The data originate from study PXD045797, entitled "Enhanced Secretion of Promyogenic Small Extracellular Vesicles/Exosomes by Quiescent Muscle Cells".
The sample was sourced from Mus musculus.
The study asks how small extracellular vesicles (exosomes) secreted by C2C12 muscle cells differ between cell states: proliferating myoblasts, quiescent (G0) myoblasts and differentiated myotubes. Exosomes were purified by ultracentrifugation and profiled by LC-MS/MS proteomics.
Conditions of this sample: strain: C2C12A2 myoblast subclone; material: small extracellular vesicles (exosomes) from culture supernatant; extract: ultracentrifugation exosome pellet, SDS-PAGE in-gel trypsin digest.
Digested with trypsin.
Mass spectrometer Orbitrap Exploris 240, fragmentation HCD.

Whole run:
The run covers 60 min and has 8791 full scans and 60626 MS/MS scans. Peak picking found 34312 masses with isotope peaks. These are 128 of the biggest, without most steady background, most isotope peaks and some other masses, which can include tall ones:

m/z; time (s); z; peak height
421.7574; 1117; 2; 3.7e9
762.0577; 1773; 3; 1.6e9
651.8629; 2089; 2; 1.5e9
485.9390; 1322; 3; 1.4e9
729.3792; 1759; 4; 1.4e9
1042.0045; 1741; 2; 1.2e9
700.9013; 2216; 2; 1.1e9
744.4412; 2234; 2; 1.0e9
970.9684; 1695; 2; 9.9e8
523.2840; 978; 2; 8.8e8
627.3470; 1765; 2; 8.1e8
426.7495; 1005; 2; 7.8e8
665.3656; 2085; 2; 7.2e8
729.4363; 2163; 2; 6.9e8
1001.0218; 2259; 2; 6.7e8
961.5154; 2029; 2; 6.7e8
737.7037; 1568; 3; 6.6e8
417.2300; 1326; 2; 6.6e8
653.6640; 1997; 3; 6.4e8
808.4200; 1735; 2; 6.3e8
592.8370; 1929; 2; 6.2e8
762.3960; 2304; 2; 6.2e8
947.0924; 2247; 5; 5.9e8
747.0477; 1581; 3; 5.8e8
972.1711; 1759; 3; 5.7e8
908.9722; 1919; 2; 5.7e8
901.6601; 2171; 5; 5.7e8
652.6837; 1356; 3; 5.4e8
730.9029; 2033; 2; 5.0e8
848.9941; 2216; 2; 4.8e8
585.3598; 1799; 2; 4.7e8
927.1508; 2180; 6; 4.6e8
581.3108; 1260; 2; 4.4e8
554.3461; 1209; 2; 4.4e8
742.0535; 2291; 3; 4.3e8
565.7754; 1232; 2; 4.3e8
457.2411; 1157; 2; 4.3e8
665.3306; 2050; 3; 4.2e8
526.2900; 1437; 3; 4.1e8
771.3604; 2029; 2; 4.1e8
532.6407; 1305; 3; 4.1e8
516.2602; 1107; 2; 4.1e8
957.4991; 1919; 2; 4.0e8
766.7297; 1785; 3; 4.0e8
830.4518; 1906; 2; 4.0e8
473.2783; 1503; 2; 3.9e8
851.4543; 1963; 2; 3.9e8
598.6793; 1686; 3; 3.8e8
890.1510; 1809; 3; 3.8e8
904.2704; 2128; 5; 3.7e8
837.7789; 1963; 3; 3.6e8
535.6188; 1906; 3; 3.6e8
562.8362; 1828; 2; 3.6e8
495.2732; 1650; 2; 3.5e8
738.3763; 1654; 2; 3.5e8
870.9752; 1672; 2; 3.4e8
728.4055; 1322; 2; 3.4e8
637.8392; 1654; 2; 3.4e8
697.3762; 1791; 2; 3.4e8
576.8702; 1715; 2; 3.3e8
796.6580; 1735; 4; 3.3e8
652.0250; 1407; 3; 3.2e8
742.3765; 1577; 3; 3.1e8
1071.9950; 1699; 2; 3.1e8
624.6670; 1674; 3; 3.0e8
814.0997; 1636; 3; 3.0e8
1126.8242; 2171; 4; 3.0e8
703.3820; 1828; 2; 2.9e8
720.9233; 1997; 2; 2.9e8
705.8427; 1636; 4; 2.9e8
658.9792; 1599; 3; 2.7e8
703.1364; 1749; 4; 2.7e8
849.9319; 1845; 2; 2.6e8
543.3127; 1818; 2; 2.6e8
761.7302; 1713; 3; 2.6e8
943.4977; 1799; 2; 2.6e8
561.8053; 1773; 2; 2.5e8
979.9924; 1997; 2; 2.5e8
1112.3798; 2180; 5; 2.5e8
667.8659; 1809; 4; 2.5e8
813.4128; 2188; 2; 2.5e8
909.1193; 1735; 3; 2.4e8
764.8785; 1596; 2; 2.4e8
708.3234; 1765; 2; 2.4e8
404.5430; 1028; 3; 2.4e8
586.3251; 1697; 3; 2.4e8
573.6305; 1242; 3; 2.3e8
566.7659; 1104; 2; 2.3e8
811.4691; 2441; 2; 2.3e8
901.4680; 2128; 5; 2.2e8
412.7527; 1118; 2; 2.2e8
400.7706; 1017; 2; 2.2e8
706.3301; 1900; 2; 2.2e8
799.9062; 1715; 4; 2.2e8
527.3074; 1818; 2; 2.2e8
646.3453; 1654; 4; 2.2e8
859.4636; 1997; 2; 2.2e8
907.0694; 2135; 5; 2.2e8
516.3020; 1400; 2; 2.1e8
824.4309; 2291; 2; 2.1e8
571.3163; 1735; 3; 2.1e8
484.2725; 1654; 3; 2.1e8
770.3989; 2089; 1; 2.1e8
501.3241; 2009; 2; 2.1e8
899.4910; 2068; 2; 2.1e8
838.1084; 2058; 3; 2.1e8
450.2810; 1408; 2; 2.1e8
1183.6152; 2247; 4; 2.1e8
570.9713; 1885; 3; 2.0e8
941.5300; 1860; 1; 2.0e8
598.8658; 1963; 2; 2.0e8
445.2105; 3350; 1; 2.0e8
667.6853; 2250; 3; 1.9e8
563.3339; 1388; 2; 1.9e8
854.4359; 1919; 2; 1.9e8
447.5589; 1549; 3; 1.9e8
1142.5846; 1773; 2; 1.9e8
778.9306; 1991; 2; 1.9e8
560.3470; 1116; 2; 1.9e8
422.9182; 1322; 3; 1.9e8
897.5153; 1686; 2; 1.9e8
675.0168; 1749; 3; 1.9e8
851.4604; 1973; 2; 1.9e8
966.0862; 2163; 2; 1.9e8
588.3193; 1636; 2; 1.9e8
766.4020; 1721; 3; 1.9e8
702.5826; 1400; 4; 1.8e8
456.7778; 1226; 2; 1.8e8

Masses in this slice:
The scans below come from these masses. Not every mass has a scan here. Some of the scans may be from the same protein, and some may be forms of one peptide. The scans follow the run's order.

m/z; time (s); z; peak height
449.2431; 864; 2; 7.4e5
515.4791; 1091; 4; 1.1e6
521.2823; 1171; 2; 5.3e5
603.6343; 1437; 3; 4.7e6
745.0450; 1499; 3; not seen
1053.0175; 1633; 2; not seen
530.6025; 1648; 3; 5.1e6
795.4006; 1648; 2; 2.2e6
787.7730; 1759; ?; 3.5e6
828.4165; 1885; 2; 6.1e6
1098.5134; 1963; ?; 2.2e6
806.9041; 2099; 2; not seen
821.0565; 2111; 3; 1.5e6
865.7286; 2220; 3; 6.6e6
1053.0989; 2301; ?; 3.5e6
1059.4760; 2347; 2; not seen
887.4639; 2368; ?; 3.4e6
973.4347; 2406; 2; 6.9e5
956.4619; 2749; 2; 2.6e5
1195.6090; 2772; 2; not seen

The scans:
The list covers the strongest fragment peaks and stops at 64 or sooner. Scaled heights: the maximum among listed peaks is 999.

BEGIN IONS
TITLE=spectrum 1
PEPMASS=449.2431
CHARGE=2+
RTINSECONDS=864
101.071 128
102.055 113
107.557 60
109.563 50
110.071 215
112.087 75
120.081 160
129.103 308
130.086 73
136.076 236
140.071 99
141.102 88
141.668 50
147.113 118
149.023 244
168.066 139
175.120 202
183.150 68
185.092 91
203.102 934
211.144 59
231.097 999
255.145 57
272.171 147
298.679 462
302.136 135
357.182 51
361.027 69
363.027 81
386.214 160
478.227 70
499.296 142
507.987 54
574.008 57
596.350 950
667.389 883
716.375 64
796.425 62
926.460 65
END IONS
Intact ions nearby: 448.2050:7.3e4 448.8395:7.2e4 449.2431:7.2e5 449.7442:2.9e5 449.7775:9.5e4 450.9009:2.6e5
Sequence: TEAPLNPR
Match confidence: 99%
From: Alpha-centractin (Actr1a, P61164)
Marked peaks: 102.06 [immonium E], 112.09 [immonium R-NH3], 175.12 [y1], 183.15 [int(PL-CO)], 203.10 [a2], 211.14 [int(PL)], 231.10 [b2], 255.15 [y2-NH3], 272.17 [y2], 298.68 [y5^2], 302.14 [b3], 386.21 [y3], 499.30 [y4], 596.35 [y5], 667.39 [y6], 796.43 [y7]

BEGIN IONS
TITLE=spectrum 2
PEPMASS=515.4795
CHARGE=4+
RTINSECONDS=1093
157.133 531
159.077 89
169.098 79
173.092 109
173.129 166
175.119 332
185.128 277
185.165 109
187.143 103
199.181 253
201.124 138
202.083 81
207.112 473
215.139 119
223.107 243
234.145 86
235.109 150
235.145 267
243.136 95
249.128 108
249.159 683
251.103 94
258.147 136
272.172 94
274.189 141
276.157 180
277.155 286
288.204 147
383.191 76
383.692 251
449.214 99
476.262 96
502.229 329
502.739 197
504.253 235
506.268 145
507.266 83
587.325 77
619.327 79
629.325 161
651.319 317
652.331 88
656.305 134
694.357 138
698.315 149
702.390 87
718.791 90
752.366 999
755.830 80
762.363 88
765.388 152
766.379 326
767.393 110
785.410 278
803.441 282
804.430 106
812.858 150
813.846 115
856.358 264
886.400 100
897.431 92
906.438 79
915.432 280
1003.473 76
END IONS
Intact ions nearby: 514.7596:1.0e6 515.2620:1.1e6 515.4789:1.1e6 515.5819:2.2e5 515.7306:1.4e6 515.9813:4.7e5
Sequence: LAYSNDGEHWMVHQDEK
Match confidence: 99%
From: EGF-like repeat and discoidin I-like domain-containing protein 3 (Edil3, O35474)
Marked peaks: 157.13 [a2], 185.13 [b2], 258.15 [y2-H2O], 276.16 [y2], 656.31 [y5], 698.32 [y11^2], 755.83 [y12^2], 812.86 [y13^2], 856.36 [y14^2], 886.40 [y7]

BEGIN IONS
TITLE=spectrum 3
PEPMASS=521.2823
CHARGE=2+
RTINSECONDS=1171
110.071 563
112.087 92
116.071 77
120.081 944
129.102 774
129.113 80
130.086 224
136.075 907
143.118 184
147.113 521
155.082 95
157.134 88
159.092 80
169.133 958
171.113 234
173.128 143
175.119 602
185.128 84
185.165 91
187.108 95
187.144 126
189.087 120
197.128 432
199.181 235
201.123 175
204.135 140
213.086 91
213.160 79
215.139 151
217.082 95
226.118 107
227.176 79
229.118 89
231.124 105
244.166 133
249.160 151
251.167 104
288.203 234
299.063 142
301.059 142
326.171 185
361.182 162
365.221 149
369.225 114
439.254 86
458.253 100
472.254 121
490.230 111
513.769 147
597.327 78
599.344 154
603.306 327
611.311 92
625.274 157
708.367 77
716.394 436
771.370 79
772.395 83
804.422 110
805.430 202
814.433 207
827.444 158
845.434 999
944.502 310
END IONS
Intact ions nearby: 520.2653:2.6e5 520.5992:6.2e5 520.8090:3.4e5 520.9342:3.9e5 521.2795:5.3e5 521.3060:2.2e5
Sequence: PVELIEGER
Match confidence: 99%
From: Calsequestrin-1 (Casq1, O09165)
Marked peaks: 112.09 [immonium R-NH3], 129.11 [immonium R], 169.13 [a2], 175.12 [y1], 197.13 [b2], 326.17 [b3], 361.18 [y3], 439.25 [b4], 603.31 [y5], 716.39 [y6], 845.43 [y7], 944.50 [y8]

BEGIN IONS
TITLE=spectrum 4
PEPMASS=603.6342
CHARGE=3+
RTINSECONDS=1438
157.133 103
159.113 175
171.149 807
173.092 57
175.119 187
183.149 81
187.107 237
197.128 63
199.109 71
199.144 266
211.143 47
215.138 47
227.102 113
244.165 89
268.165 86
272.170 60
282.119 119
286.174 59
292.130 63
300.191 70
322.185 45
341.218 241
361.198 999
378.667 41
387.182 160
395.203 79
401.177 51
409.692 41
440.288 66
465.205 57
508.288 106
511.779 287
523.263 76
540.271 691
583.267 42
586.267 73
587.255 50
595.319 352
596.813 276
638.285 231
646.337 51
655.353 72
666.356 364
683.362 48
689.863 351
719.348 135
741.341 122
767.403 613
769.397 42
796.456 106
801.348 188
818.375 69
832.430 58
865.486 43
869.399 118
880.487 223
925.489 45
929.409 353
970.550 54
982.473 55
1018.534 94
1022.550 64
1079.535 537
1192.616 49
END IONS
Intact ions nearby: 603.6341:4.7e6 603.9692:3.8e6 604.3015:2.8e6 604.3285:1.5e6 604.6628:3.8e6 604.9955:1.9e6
Sequence: SGHIQDYQITASSVFR
Match confidence: 99%
From: EGF-like repeat and discoidin I-like domain-containing protein 3 (Edil3, O35474)
Marked peaks: 175.12 [y1], 268.17 [int(ITA-H2O)], 282.12 [b3], 286.17 [int(ITA)], 322.19 [y2], 395.20 [b4], 401.18 [b7^2], 465.21 [b8^2], 508.29 [y4], 523.26 [b5], 595.32 [y5], 638.29 [b6], 666.36 [y6], 767.40 [y7], 801.35 [b7], 880.49 [y8], 929.41 [b8]

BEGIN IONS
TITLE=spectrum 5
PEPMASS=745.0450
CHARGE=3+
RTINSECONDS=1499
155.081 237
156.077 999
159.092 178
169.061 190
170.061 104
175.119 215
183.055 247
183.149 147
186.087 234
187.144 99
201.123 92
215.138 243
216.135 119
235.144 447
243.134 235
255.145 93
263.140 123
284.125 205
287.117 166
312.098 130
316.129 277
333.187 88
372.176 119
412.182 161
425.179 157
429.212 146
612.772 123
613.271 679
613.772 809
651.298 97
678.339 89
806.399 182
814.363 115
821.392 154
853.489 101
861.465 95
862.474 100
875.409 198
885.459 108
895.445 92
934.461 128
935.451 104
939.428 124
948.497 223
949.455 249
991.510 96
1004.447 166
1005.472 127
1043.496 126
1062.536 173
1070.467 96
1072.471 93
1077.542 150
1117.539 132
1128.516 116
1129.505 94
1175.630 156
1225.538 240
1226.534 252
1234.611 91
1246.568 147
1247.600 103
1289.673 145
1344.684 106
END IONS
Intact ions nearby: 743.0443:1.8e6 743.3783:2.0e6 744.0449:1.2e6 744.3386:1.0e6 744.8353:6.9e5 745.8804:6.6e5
Sequence: SKLEQQVDDLESSLEQEKK
Match confidence: 90%
From: Myosin-3 (Myh3, P13541)
Marked peaks: 216.14 [b2], 861.47 [y7], 862.47 [y7 13C], 948.50 [y8], 1043.50 [b9], 1077.54 [y9]
Likely co-fragmented peptide: IEELEEEIEAER (2+, m/z 744.86): 175.12 [y1], 243.13 [b2], 372.18 [b3], 875.41 [y7], 1004.45 [y8], 1117.54 [y9]

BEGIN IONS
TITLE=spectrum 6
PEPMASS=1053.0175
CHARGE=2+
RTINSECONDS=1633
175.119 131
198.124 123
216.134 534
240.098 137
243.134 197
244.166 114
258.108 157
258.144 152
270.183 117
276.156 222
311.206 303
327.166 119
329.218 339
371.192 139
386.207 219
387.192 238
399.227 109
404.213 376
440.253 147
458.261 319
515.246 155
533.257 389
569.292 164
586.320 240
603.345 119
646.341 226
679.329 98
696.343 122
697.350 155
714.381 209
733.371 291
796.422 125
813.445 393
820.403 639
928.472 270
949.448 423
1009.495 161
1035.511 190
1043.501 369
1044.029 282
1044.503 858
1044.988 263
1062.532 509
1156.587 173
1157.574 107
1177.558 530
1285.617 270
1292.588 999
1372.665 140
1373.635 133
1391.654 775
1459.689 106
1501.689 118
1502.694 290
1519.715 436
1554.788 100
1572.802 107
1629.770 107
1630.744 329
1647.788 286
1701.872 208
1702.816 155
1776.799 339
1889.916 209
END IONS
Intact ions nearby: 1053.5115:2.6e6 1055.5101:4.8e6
Relative to scan 5, the neutral mass is about 128.09 Da lighter. Recurring here: scan 5's b2 and b9. Shifted by that mass: that scan's y7 to 733.37 (y6 here), y8 to 820.40 (y7 here), y9 to 949.45 (y8 here).
Sequence: SKLEQQVDDLESSLEQEK
Match confidence: 99%
From: Myosin-3 (Myh3, P13541)
Marked peaks: 198.12 [b2-H2O], 216.13 [b2], 240.10 [int(EQ-H2O)], 243.13 [int(LE)], 258.11 [int(EQ)], 258.14 [y2-H2O], 276.16 [y2], 311.21 [b3-H2O], 329.22 [b3], 371.19 [int(LEQ)], 386.21 [y3-H2O], 387.19 [y3-NH3], 404.21 [y3], 440.25 [b4-H2O], 458.26 [b4], 515.25 [y4-H2O], 533.26 [y4], 569.29 [b5-NH3], 586.32 [b5], 646.34 [y5], 697.35 [b6-NH3], 714.38 [b6], 733.37 [y6], 796.42 [b7-NH3], 813.45 [b7], 820.40 [y7], 928.47 [b8], 949.45 [y8], 1009.50 [y17^2], 1043.50 [b9], 1044.50 [precursor-NH3^2], 1062.53 [y9], 1156.59 [b10], 1177.56 [y10], 1285.62 [b11], 1292.59 [y11], 1372.67 [b12], 1373.64 [y12-H2O], 1391.65 [y12], 1459.69 [b13], 1501.69 [y13-H2O], 1502.69 [y13-NH3], 1519.72 [y13], 1629.77 [y14-H2O], 1630.74 [y14-NH3], 1647.79 [y14], 1776.80 [y15], 1889.92 [y16]

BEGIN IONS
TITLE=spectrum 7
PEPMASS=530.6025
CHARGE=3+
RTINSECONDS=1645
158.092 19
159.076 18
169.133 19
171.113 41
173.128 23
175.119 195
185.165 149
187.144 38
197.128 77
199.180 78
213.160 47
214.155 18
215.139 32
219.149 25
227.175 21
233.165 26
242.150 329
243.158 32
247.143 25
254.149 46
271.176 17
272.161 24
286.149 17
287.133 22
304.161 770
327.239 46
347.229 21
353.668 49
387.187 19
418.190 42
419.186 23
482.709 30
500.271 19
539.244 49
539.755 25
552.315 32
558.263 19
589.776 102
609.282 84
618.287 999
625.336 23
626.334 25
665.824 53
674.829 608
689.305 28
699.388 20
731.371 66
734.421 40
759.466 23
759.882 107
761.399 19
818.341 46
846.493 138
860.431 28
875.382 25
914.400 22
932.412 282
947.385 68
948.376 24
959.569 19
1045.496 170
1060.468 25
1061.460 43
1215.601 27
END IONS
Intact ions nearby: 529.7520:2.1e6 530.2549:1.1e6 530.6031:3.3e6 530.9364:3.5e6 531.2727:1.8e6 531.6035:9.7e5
Sequence: AGLLGTLEEMRDER
Match confidence: 99%
From: Myosin-3 (Myh3, P13541)
Marked peaks: 158.09 [y1-NH3], 159.08 [int(GT)], 171.11 [int(GL)], 175.12 [y1], 187.14 [int(TL-CO)], 197.13 [int(TL-H2O)], 199.18 [int(LL-CO)], 214.16 [a3], 215.14 [int(TL)], 227.18 [int(LL)], 242.15 [b3], 254.15 [int(LGT-H2O)], 272.16 [int(LGT)], 286.15 [y2-H2O], 287.13 [y2-NH3], 304.16 [y2], 353.67 [y5^2], 418.19 [y6^2], 419.19 [y3], 482.71 [y7^2], 558.26 [y4-NH3], 589.78 [y9^2], 609.28 [y10-H2O^2], 618.29 [y10^2], 665.82 [y11-H2O^2], 674.83 [y11^2], 689.31 [y5-NH3], 731.37 [y12^2], 759.88 [y13^2], 818.34 [y6-NH3], 947.39 [y7-NH3], 1060.47 [y8-NH3]

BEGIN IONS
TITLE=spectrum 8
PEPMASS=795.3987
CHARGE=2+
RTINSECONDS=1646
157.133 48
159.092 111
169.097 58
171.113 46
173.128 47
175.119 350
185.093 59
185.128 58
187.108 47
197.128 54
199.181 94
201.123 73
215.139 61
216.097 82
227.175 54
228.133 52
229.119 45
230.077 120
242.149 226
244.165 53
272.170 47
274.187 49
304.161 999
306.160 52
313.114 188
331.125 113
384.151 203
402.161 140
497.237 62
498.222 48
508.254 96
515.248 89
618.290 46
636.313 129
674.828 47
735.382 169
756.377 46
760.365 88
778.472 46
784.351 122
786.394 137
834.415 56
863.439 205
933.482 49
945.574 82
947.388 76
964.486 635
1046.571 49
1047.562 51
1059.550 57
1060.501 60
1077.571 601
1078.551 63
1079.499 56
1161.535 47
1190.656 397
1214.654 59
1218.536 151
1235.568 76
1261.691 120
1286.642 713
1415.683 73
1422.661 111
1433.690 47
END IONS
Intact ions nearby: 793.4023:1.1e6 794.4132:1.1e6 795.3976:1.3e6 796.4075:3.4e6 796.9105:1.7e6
Same neutral mass as scan 7, at another charge and at about the same time. The peaks in common include that scan's b3, y1, y2, y10^2 and y11^2.
Sequence: AGLLGTLEEMRDER
Match confidence: 90%
From: Myosin-3 (Myh3, P13541)
Marked peaks: 175.12 [y1], 242.15 [b3], 304.16 [y2], 402.16 [y3-NH3], 618.29 [y10^2], 674.83 [y11^2], 786.39 [precursor-H2O^2], 947.39 [y7-NH3], 1218.54 [y10-NH3], 1235.57 [y10], 1286.64 [b12], 1415.68 [b13]

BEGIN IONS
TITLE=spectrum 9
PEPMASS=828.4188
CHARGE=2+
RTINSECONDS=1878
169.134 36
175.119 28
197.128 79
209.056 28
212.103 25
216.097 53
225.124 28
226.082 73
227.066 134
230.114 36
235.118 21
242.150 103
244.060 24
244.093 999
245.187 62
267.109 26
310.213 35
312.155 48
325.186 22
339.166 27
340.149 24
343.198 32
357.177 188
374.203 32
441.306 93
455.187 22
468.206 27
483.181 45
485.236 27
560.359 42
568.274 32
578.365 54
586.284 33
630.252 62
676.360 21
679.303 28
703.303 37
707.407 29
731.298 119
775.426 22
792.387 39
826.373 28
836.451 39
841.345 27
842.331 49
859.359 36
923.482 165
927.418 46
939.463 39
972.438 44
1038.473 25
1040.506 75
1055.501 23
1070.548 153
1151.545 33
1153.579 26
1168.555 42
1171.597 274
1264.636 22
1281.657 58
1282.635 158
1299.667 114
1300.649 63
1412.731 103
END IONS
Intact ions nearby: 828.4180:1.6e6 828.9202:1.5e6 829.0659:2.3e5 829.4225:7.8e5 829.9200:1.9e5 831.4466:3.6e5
Sequence: DQLQTFSEEHPVLL
Match confidence: 99%
From: Alpha-centractin (Actr1a, P61164) (or a close relative)
Marked peaks: 169.13 [int(PV-CO)], 197.13 [int(PV)], 212.10 [int(QT-H2O)], 216.10 [a2], 226.08 [b2-H2O], 227.07 [b2-NH3], 230.11 [int(QT)], 235.12 [int(HP)], 242.15 [int(QL)], 244.09 [b2], 245.19 [y2], 267.11 [int(EH)], 310.21 [int(PVL)], 325.19 [int(LQT-H2O)], 339.17 [b3-H2O], 340.15 [b3-NH3], 343.20 [int(LQT)], 357.18 [b3], 441.31 [y4], 468.21 [b4-NH3], 483.18 [int(SEEH)], 485.24 [b4], 568.27 [b5-H2O], 578.37 [y5], 586.28 [b5], 707.41 [y6], 836.45 [y7], 923.48 [y8], 1070.55 [y9], 1153.58 [y10-H2O], 1171.60 [y10], 1281.66 [y11-H2O], 1282.64 [y11-NH3], 1299.67 [y11], 1412.73 [y12]

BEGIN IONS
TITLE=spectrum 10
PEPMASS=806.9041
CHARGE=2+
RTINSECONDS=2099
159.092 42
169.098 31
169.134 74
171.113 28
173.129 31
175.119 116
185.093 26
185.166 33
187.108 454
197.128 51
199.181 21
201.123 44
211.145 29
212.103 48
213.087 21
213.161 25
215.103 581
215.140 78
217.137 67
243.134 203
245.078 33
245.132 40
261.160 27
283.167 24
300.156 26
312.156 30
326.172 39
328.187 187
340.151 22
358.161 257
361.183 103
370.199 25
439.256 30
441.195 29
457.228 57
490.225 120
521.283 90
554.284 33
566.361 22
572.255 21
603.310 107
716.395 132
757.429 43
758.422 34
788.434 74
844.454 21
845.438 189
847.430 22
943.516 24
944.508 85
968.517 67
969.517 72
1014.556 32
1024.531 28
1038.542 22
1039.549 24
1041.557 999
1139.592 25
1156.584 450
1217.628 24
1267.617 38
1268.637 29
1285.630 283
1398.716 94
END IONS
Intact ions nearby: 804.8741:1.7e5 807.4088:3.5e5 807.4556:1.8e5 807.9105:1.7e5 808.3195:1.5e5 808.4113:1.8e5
Against scan 3, the neutral mass is about 571.24 Da heavier. The peaks in common include scan 3's y1, y3, y5, y6, y7 and y8.
Sequence: DVLEDPVELIEGER
Match confidence: 99%
From: Calsequestrin-1 (Casq1, O09165)
Marked peaks: 169.13 [int(PV-CO)], 175.12 [y1], 185.09 [int(DP-CO)], 185.17 [int(VL-CO)], 187.11 [a2], 197.13 [int(PV)], 213.09 [int(DP)], 213.16 [int(VL)], 215.10 [b2], 215.14 [int(LE-CO)], 243.13 [int(LE)], 245.08 [int(ED)], 300.16 [int(IEG)], 312.16 [int(DPV)], 326.17 [int(PVE)], 328.19 [b3], 340.15 [int(LED-H2O)], 358.16 [int(LED)], 361.18 [y3], 439.26 [int(PVEL)], 441.20 [int(EDPV)], 457.23 [b4], 490.23 [y4], 521.28 [y9^2], 572.26 [b5], 603.31 [y5], 716.40 [y6], 845.44 [y7], 944.51 [y8], 1024.53 [y9-NH3], 1041.56 [y9], 1156.58 [y10], 1267.62 [y11-H2O], 1285.63 [y11], 1398.72 [y12]

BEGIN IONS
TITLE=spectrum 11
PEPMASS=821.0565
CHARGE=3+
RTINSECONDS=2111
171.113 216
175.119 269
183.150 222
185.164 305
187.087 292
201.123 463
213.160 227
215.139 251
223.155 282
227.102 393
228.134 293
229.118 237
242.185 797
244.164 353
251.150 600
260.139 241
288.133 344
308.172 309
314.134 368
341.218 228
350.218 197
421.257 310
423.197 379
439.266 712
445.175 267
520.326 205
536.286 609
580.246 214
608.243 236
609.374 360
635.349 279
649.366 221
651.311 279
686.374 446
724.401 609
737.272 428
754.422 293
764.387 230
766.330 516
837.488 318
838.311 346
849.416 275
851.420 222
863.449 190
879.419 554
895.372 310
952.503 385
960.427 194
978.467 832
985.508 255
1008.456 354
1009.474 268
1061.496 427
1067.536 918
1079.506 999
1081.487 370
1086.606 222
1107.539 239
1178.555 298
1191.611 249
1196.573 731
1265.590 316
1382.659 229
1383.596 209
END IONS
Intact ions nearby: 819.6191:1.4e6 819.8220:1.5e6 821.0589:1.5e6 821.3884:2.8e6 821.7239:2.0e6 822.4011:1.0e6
Sequence: LKPESMYETWEDDLDGIHIVA
Match confidence: 99%
From: Calsequestrin-1 (Casq1, O09165)
Marked peaks: 171.11 [y2-H2O], 242.19 [b2], 308.17 [int(GIH)], 314.13 [int(PES)], 350.22 [int(HIV)], 421.26 [y4-H2O], 423.20 [int(DGIH)], 439.27 [y4], 445.18 [int(PESM)], 608.24 [int(PESMY)], 609.37 [y6], 724.40 [y7], 837.49 [y8], 849.42 [b7], 879.42 [y15-H2O^2], 952.50 [y9], 978.47 [b8], 1061.50 [b9-H2O], 1067.54 [y10], 1079.51 [b9], 1178.56 [y11-H2O], 1196.57 [y11], 1265.59 [b10], 1382.66 [y12]

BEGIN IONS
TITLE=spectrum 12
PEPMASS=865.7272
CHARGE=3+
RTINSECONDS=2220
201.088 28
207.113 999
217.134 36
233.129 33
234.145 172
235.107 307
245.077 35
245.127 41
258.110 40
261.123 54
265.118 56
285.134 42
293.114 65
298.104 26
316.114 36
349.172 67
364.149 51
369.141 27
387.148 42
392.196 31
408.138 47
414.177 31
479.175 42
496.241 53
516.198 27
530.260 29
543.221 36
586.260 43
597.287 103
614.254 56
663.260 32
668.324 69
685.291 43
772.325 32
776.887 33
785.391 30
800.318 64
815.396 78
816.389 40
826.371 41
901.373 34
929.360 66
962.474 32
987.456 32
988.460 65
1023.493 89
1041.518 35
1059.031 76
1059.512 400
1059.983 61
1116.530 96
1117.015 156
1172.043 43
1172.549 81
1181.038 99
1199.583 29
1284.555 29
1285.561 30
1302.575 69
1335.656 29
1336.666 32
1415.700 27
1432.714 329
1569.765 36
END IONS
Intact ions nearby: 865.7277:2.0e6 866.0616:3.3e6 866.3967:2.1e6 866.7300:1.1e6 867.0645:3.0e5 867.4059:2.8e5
Sequence: AYEDAAEEFHPYIPFFATFDSK
Match confidence: 99%
From: Calsequestrin-1 (Casq1, O09165)
Marked peaks: 201.09 [int(AE)], 207.11 [a2], 217.13 [int(PF-CO)], 233.13 [int(PY-CO)], 234.15 [y2], 235.11 [b2], 245.08 [int(ED)], 245.13 [int(PF)], 258.11 [int(DAA)], 261.12 [int(PY)], 265.12 [int(YE-CO)], 285.13 [int(FH)], 293.11 [int(YE)], 298.10 [int(EDA-H2O)], 316.11 [int(EDA)], 349.17 [y3], 364.15 [b3], 387.15 [int(EDAA)], 392.20 [int(PFF)], 408.14 [int(YED)], 414.18 [int(EFH)], 479.18 [b4], 496.24 [y4], 530.26 [y9^2], 543.22 [int(EEFH)], 597.29 [y5], 668.32 [y6], 785.39 [y13^2], 815.40 [y7], 1023.49 [y17^2], 1059.51 [y9], 1172.04 [y20-H2O^2], 1172.55 [y20-H2O^2 13C], 1181.04 [y20^2], 1335.66 [y11], 1336.67 [y11 13C], 1415.70 [y12-NH3], 1432.71 [y12], 1569.77 [y13]

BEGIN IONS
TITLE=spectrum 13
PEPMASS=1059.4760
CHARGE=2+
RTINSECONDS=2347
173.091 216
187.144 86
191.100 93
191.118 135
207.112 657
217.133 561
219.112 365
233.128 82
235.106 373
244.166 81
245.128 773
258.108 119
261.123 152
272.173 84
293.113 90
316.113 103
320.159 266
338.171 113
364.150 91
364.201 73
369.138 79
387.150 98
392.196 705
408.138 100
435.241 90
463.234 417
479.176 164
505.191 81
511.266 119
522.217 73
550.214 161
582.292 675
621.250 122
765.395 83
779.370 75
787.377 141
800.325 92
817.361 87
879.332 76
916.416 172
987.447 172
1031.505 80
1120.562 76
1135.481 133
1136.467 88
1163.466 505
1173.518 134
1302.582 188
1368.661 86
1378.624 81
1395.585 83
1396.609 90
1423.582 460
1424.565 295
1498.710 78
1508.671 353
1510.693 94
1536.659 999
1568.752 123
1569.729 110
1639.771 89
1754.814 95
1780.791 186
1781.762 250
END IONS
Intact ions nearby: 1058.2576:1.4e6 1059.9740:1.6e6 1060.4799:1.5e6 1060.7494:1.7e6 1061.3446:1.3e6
Against scan 12, the neutral mass is about 477.22 Da lighter. The peaks in common include that scan's b2, b3 and b4. Shifted by that mass: scan 12's y6 to 191.10 (y2 here), y7 to 338.17 (y3 here), y9 to 582.29 (y5 here).
Sequence: AYEDAAEEFHPYIPFFAT
Match confidence: 99%
From: Calsequestrin-1 (Casq1, O09165)
Marked peaks: 173.09 [y2-H2O], 191.10 [y2], 191.12 [int(FA-CO)], 207.11 [a2], 217.13 [int(PF-CO)], 219.11 [int(FA)], 233.13 [int(PY-CO)], 235.11 [b2], 245.13 [int(PF)], 258.11 [int(DAA)], 261.12 [int(PY)], 293.11 [int(YE)], 316.11 [int(EDA)], 320.16 [y3-H2O], 338.17 [y3], 364.15 [b3], 387.15 [int(EDAA)], 392.20 [int(PFF)], 408.14 [int(YED)], 463.23 [int(PFFA)], 479.18 [b4], 511.27 [int(HPYI)], 522.22 [a5], 550.21 [b5], 582.29 [y5], 621.25 [b6], 765.40 [int(PYIPFF)], 817.36 [b14^2], 879.33 [b8], 1163.47 [b10], 1368.66 [y11], 1395.59 [a12], 1423.58 [b12], 1508.67 [a13], 1536.66 [b13], 1568.75 [y13], 1639.77 [y14], 1754.81 [y15], 1780.79 [b15]

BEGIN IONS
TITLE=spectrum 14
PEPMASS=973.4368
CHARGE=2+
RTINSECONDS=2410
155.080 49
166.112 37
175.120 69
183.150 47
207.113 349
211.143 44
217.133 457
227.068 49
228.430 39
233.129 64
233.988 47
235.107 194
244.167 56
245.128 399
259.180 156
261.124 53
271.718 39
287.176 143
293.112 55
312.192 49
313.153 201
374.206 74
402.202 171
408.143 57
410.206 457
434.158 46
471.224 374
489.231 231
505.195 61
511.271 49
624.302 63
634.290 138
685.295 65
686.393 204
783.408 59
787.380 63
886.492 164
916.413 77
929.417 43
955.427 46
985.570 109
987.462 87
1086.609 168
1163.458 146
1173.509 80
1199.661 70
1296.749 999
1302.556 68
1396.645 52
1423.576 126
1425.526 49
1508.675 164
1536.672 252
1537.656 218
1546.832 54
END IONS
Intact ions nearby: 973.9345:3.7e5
Relative to scan 13, this peptide measures about 172.08 Da lighter. Recurring here: that scan's b2, b10, b12 and b13. Shifted by that mass: that scan's y5 to 410.21 (y3 here), y13 to 1396.65 (y11 here).
Sequence: AYEDAAEEFHPYIPFF
Match confidence: 85%
Not ruled out: anything else 15%
From: Calsequestrin-1 (Casq1, O09165)
Marked peaks: 207.11 [a2], 235.11 [b2], 313.15 [y2], 374.21 [int(PYI)], 410.21 [y3], 783.41 [y6], 1163.46 [b10], 1396.65 [y11], 1423.58 [b12], 1508.68 [a13], 1536.67 [b13]

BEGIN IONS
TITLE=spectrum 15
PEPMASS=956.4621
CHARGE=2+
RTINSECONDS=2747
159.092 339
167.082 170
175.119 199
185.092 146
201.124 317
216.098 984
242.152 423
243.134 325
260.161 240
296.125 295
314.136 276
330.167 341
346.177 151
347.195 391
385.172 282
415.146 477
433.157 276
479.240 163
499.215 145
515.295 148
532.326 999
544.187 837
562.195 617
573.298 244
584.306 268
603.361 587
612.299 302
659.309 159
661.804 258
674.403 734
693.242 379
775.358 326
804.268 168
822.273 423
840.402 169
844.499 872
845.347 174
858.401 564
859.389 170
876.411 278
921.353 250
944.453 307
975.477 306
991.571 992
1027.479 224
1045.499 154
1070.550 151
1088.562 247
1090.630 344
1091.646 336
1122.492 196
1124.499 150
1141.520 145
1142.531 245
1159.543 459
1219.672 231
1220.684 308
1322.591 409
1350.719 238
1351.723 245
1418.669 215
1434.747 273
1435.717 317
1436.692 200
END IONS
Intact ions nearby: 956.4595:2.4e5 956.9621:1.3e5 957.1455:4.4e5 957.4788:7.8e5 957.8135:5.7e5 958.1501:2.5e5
Sequence: [Acetyl]-SSDTEMEVFGIAAPFLR
Match confidence: 99%
From: Myosin-3 (Myh3, P13541)
Marked peaks: 175.12 [y1], 242.15 [int(GIA)], 415.15 [b4-H2O], 433.16 [b4], 515.30 [y4-NH3], 532.33 [y4], 544.19 [b5-H2O], 562.20 [b5], 603.36 [y5], 674.40 [y6], 693.24 [b6], 804.27 [b7-H2O], 822.27 [b7], 844.50 [y8], 921.35 [b8], 991.57 [y9], 1090.63 [y10], 1219.67 [y11], 1220.68 [y11 13C], 1350.72 [y12], 1351.72 [y12 13C]

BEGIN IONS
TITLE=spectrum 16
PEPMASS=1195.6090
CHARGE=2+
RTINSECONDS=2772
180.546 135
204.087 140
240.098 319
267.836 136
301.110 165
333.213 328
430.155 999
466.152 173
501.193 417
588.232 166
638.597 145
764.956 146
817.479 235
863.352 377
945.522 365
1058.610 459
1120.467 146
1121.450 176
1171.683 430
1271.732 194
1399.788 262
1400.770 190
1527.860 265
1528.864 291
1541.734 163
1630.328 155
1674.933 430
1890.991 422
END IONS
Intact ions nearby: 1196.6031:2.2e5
Sequence: [Acetyl]-SQDGASQFQEVILQELELSVK
Match confidence: 99%
From: UTP--glucose-1-phosphate uridylyltransferase (Ugp2, Q91ZJ5)
Marked peaks: 240.10 [b2-H2O], 333.21 [y3], 430.16 [b4], 501.19 [b5], 588.23 [b6], 863.35 [b8], 945.52 [y8], 1058.61 [y9], 1120.47 [b10], 1171.68 [y10], 1399.79 [y12], 1527.86 [y13], 1528.86 [y13 13C], 1674.93 [y14]

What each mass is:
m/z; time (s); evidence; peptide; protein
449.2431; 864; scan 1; TEAPLNPR; Actr1a
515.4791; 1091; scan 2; LAYSNDGEHWMVHQDEK; Edil3
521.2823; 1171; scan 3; PVELIEGER; Casq1
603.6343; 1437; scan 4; SGHIQDYQITASSVFR; Edil3
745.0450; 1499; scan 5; SKLEQQVDDLESSLEQEKK; Myh3
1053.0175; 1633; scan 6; SKLEQQVDDLESSLEQEK; Myh3
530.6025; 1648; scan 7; AGLLGTLEEMRDER; Myh3
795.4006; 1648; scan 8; AGLLGTLEEMRDER; Myh3
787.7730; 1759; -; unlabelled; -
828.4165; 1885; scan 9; DQLQTFSEEHPVLL; Actr1a (or a close relative)
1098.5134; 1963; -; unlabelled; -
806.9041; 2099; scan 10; DVLEDPVELIEGER; Casq1
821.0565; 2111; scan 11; LKPESMYETWEDDLDGIHIVA; Casq1
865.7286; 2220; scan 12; AYEDAAEEFHPYIPFFATFDSK; Casq1
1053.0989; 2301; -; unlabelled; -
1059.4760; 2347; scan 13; AYEDAAEEFHPYIPFFAT; Casq1
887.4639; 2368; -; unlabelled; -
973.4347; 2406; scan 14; AYEDAAEEFHPYIPFF; Casq1
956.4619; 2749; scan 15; [Acetyl]-SSDTEMEVFGIAAPFLR; Myh3
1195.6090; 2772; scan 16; [Acetyl]-SQDGASQFQEVILQELELSVK; Ugp2

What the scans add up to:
- Scans 1 and 9: 2 peptides of Alpha-centractin (Actr1a, P61164). These scans cover residues 97-118 of its 376 residues. 1 of the peptides could also come from a close relative.
- Scans 2 and 4: 2 peptides of EGF-like repeat and discoidin I-like domain-containing protein 3 (Edil3, O35474). These scans cover residues 327-342 and 410-426 of its 480 residues.
- Scans 3, 10, 11, 12, 13 and 14: 6 peptides of Calsequestrin-1 (Casq1, O09165). These scans cover residues 155-168, 196-217 and 267-287 of its 405 residues.
- Scans 5, 6, 7, 8 and 15: 4 peptides of Myosin-3 (Myh3, P13541). These scans cover residues 2-18, 768-781 and 1026-1044 of its 1940 residues.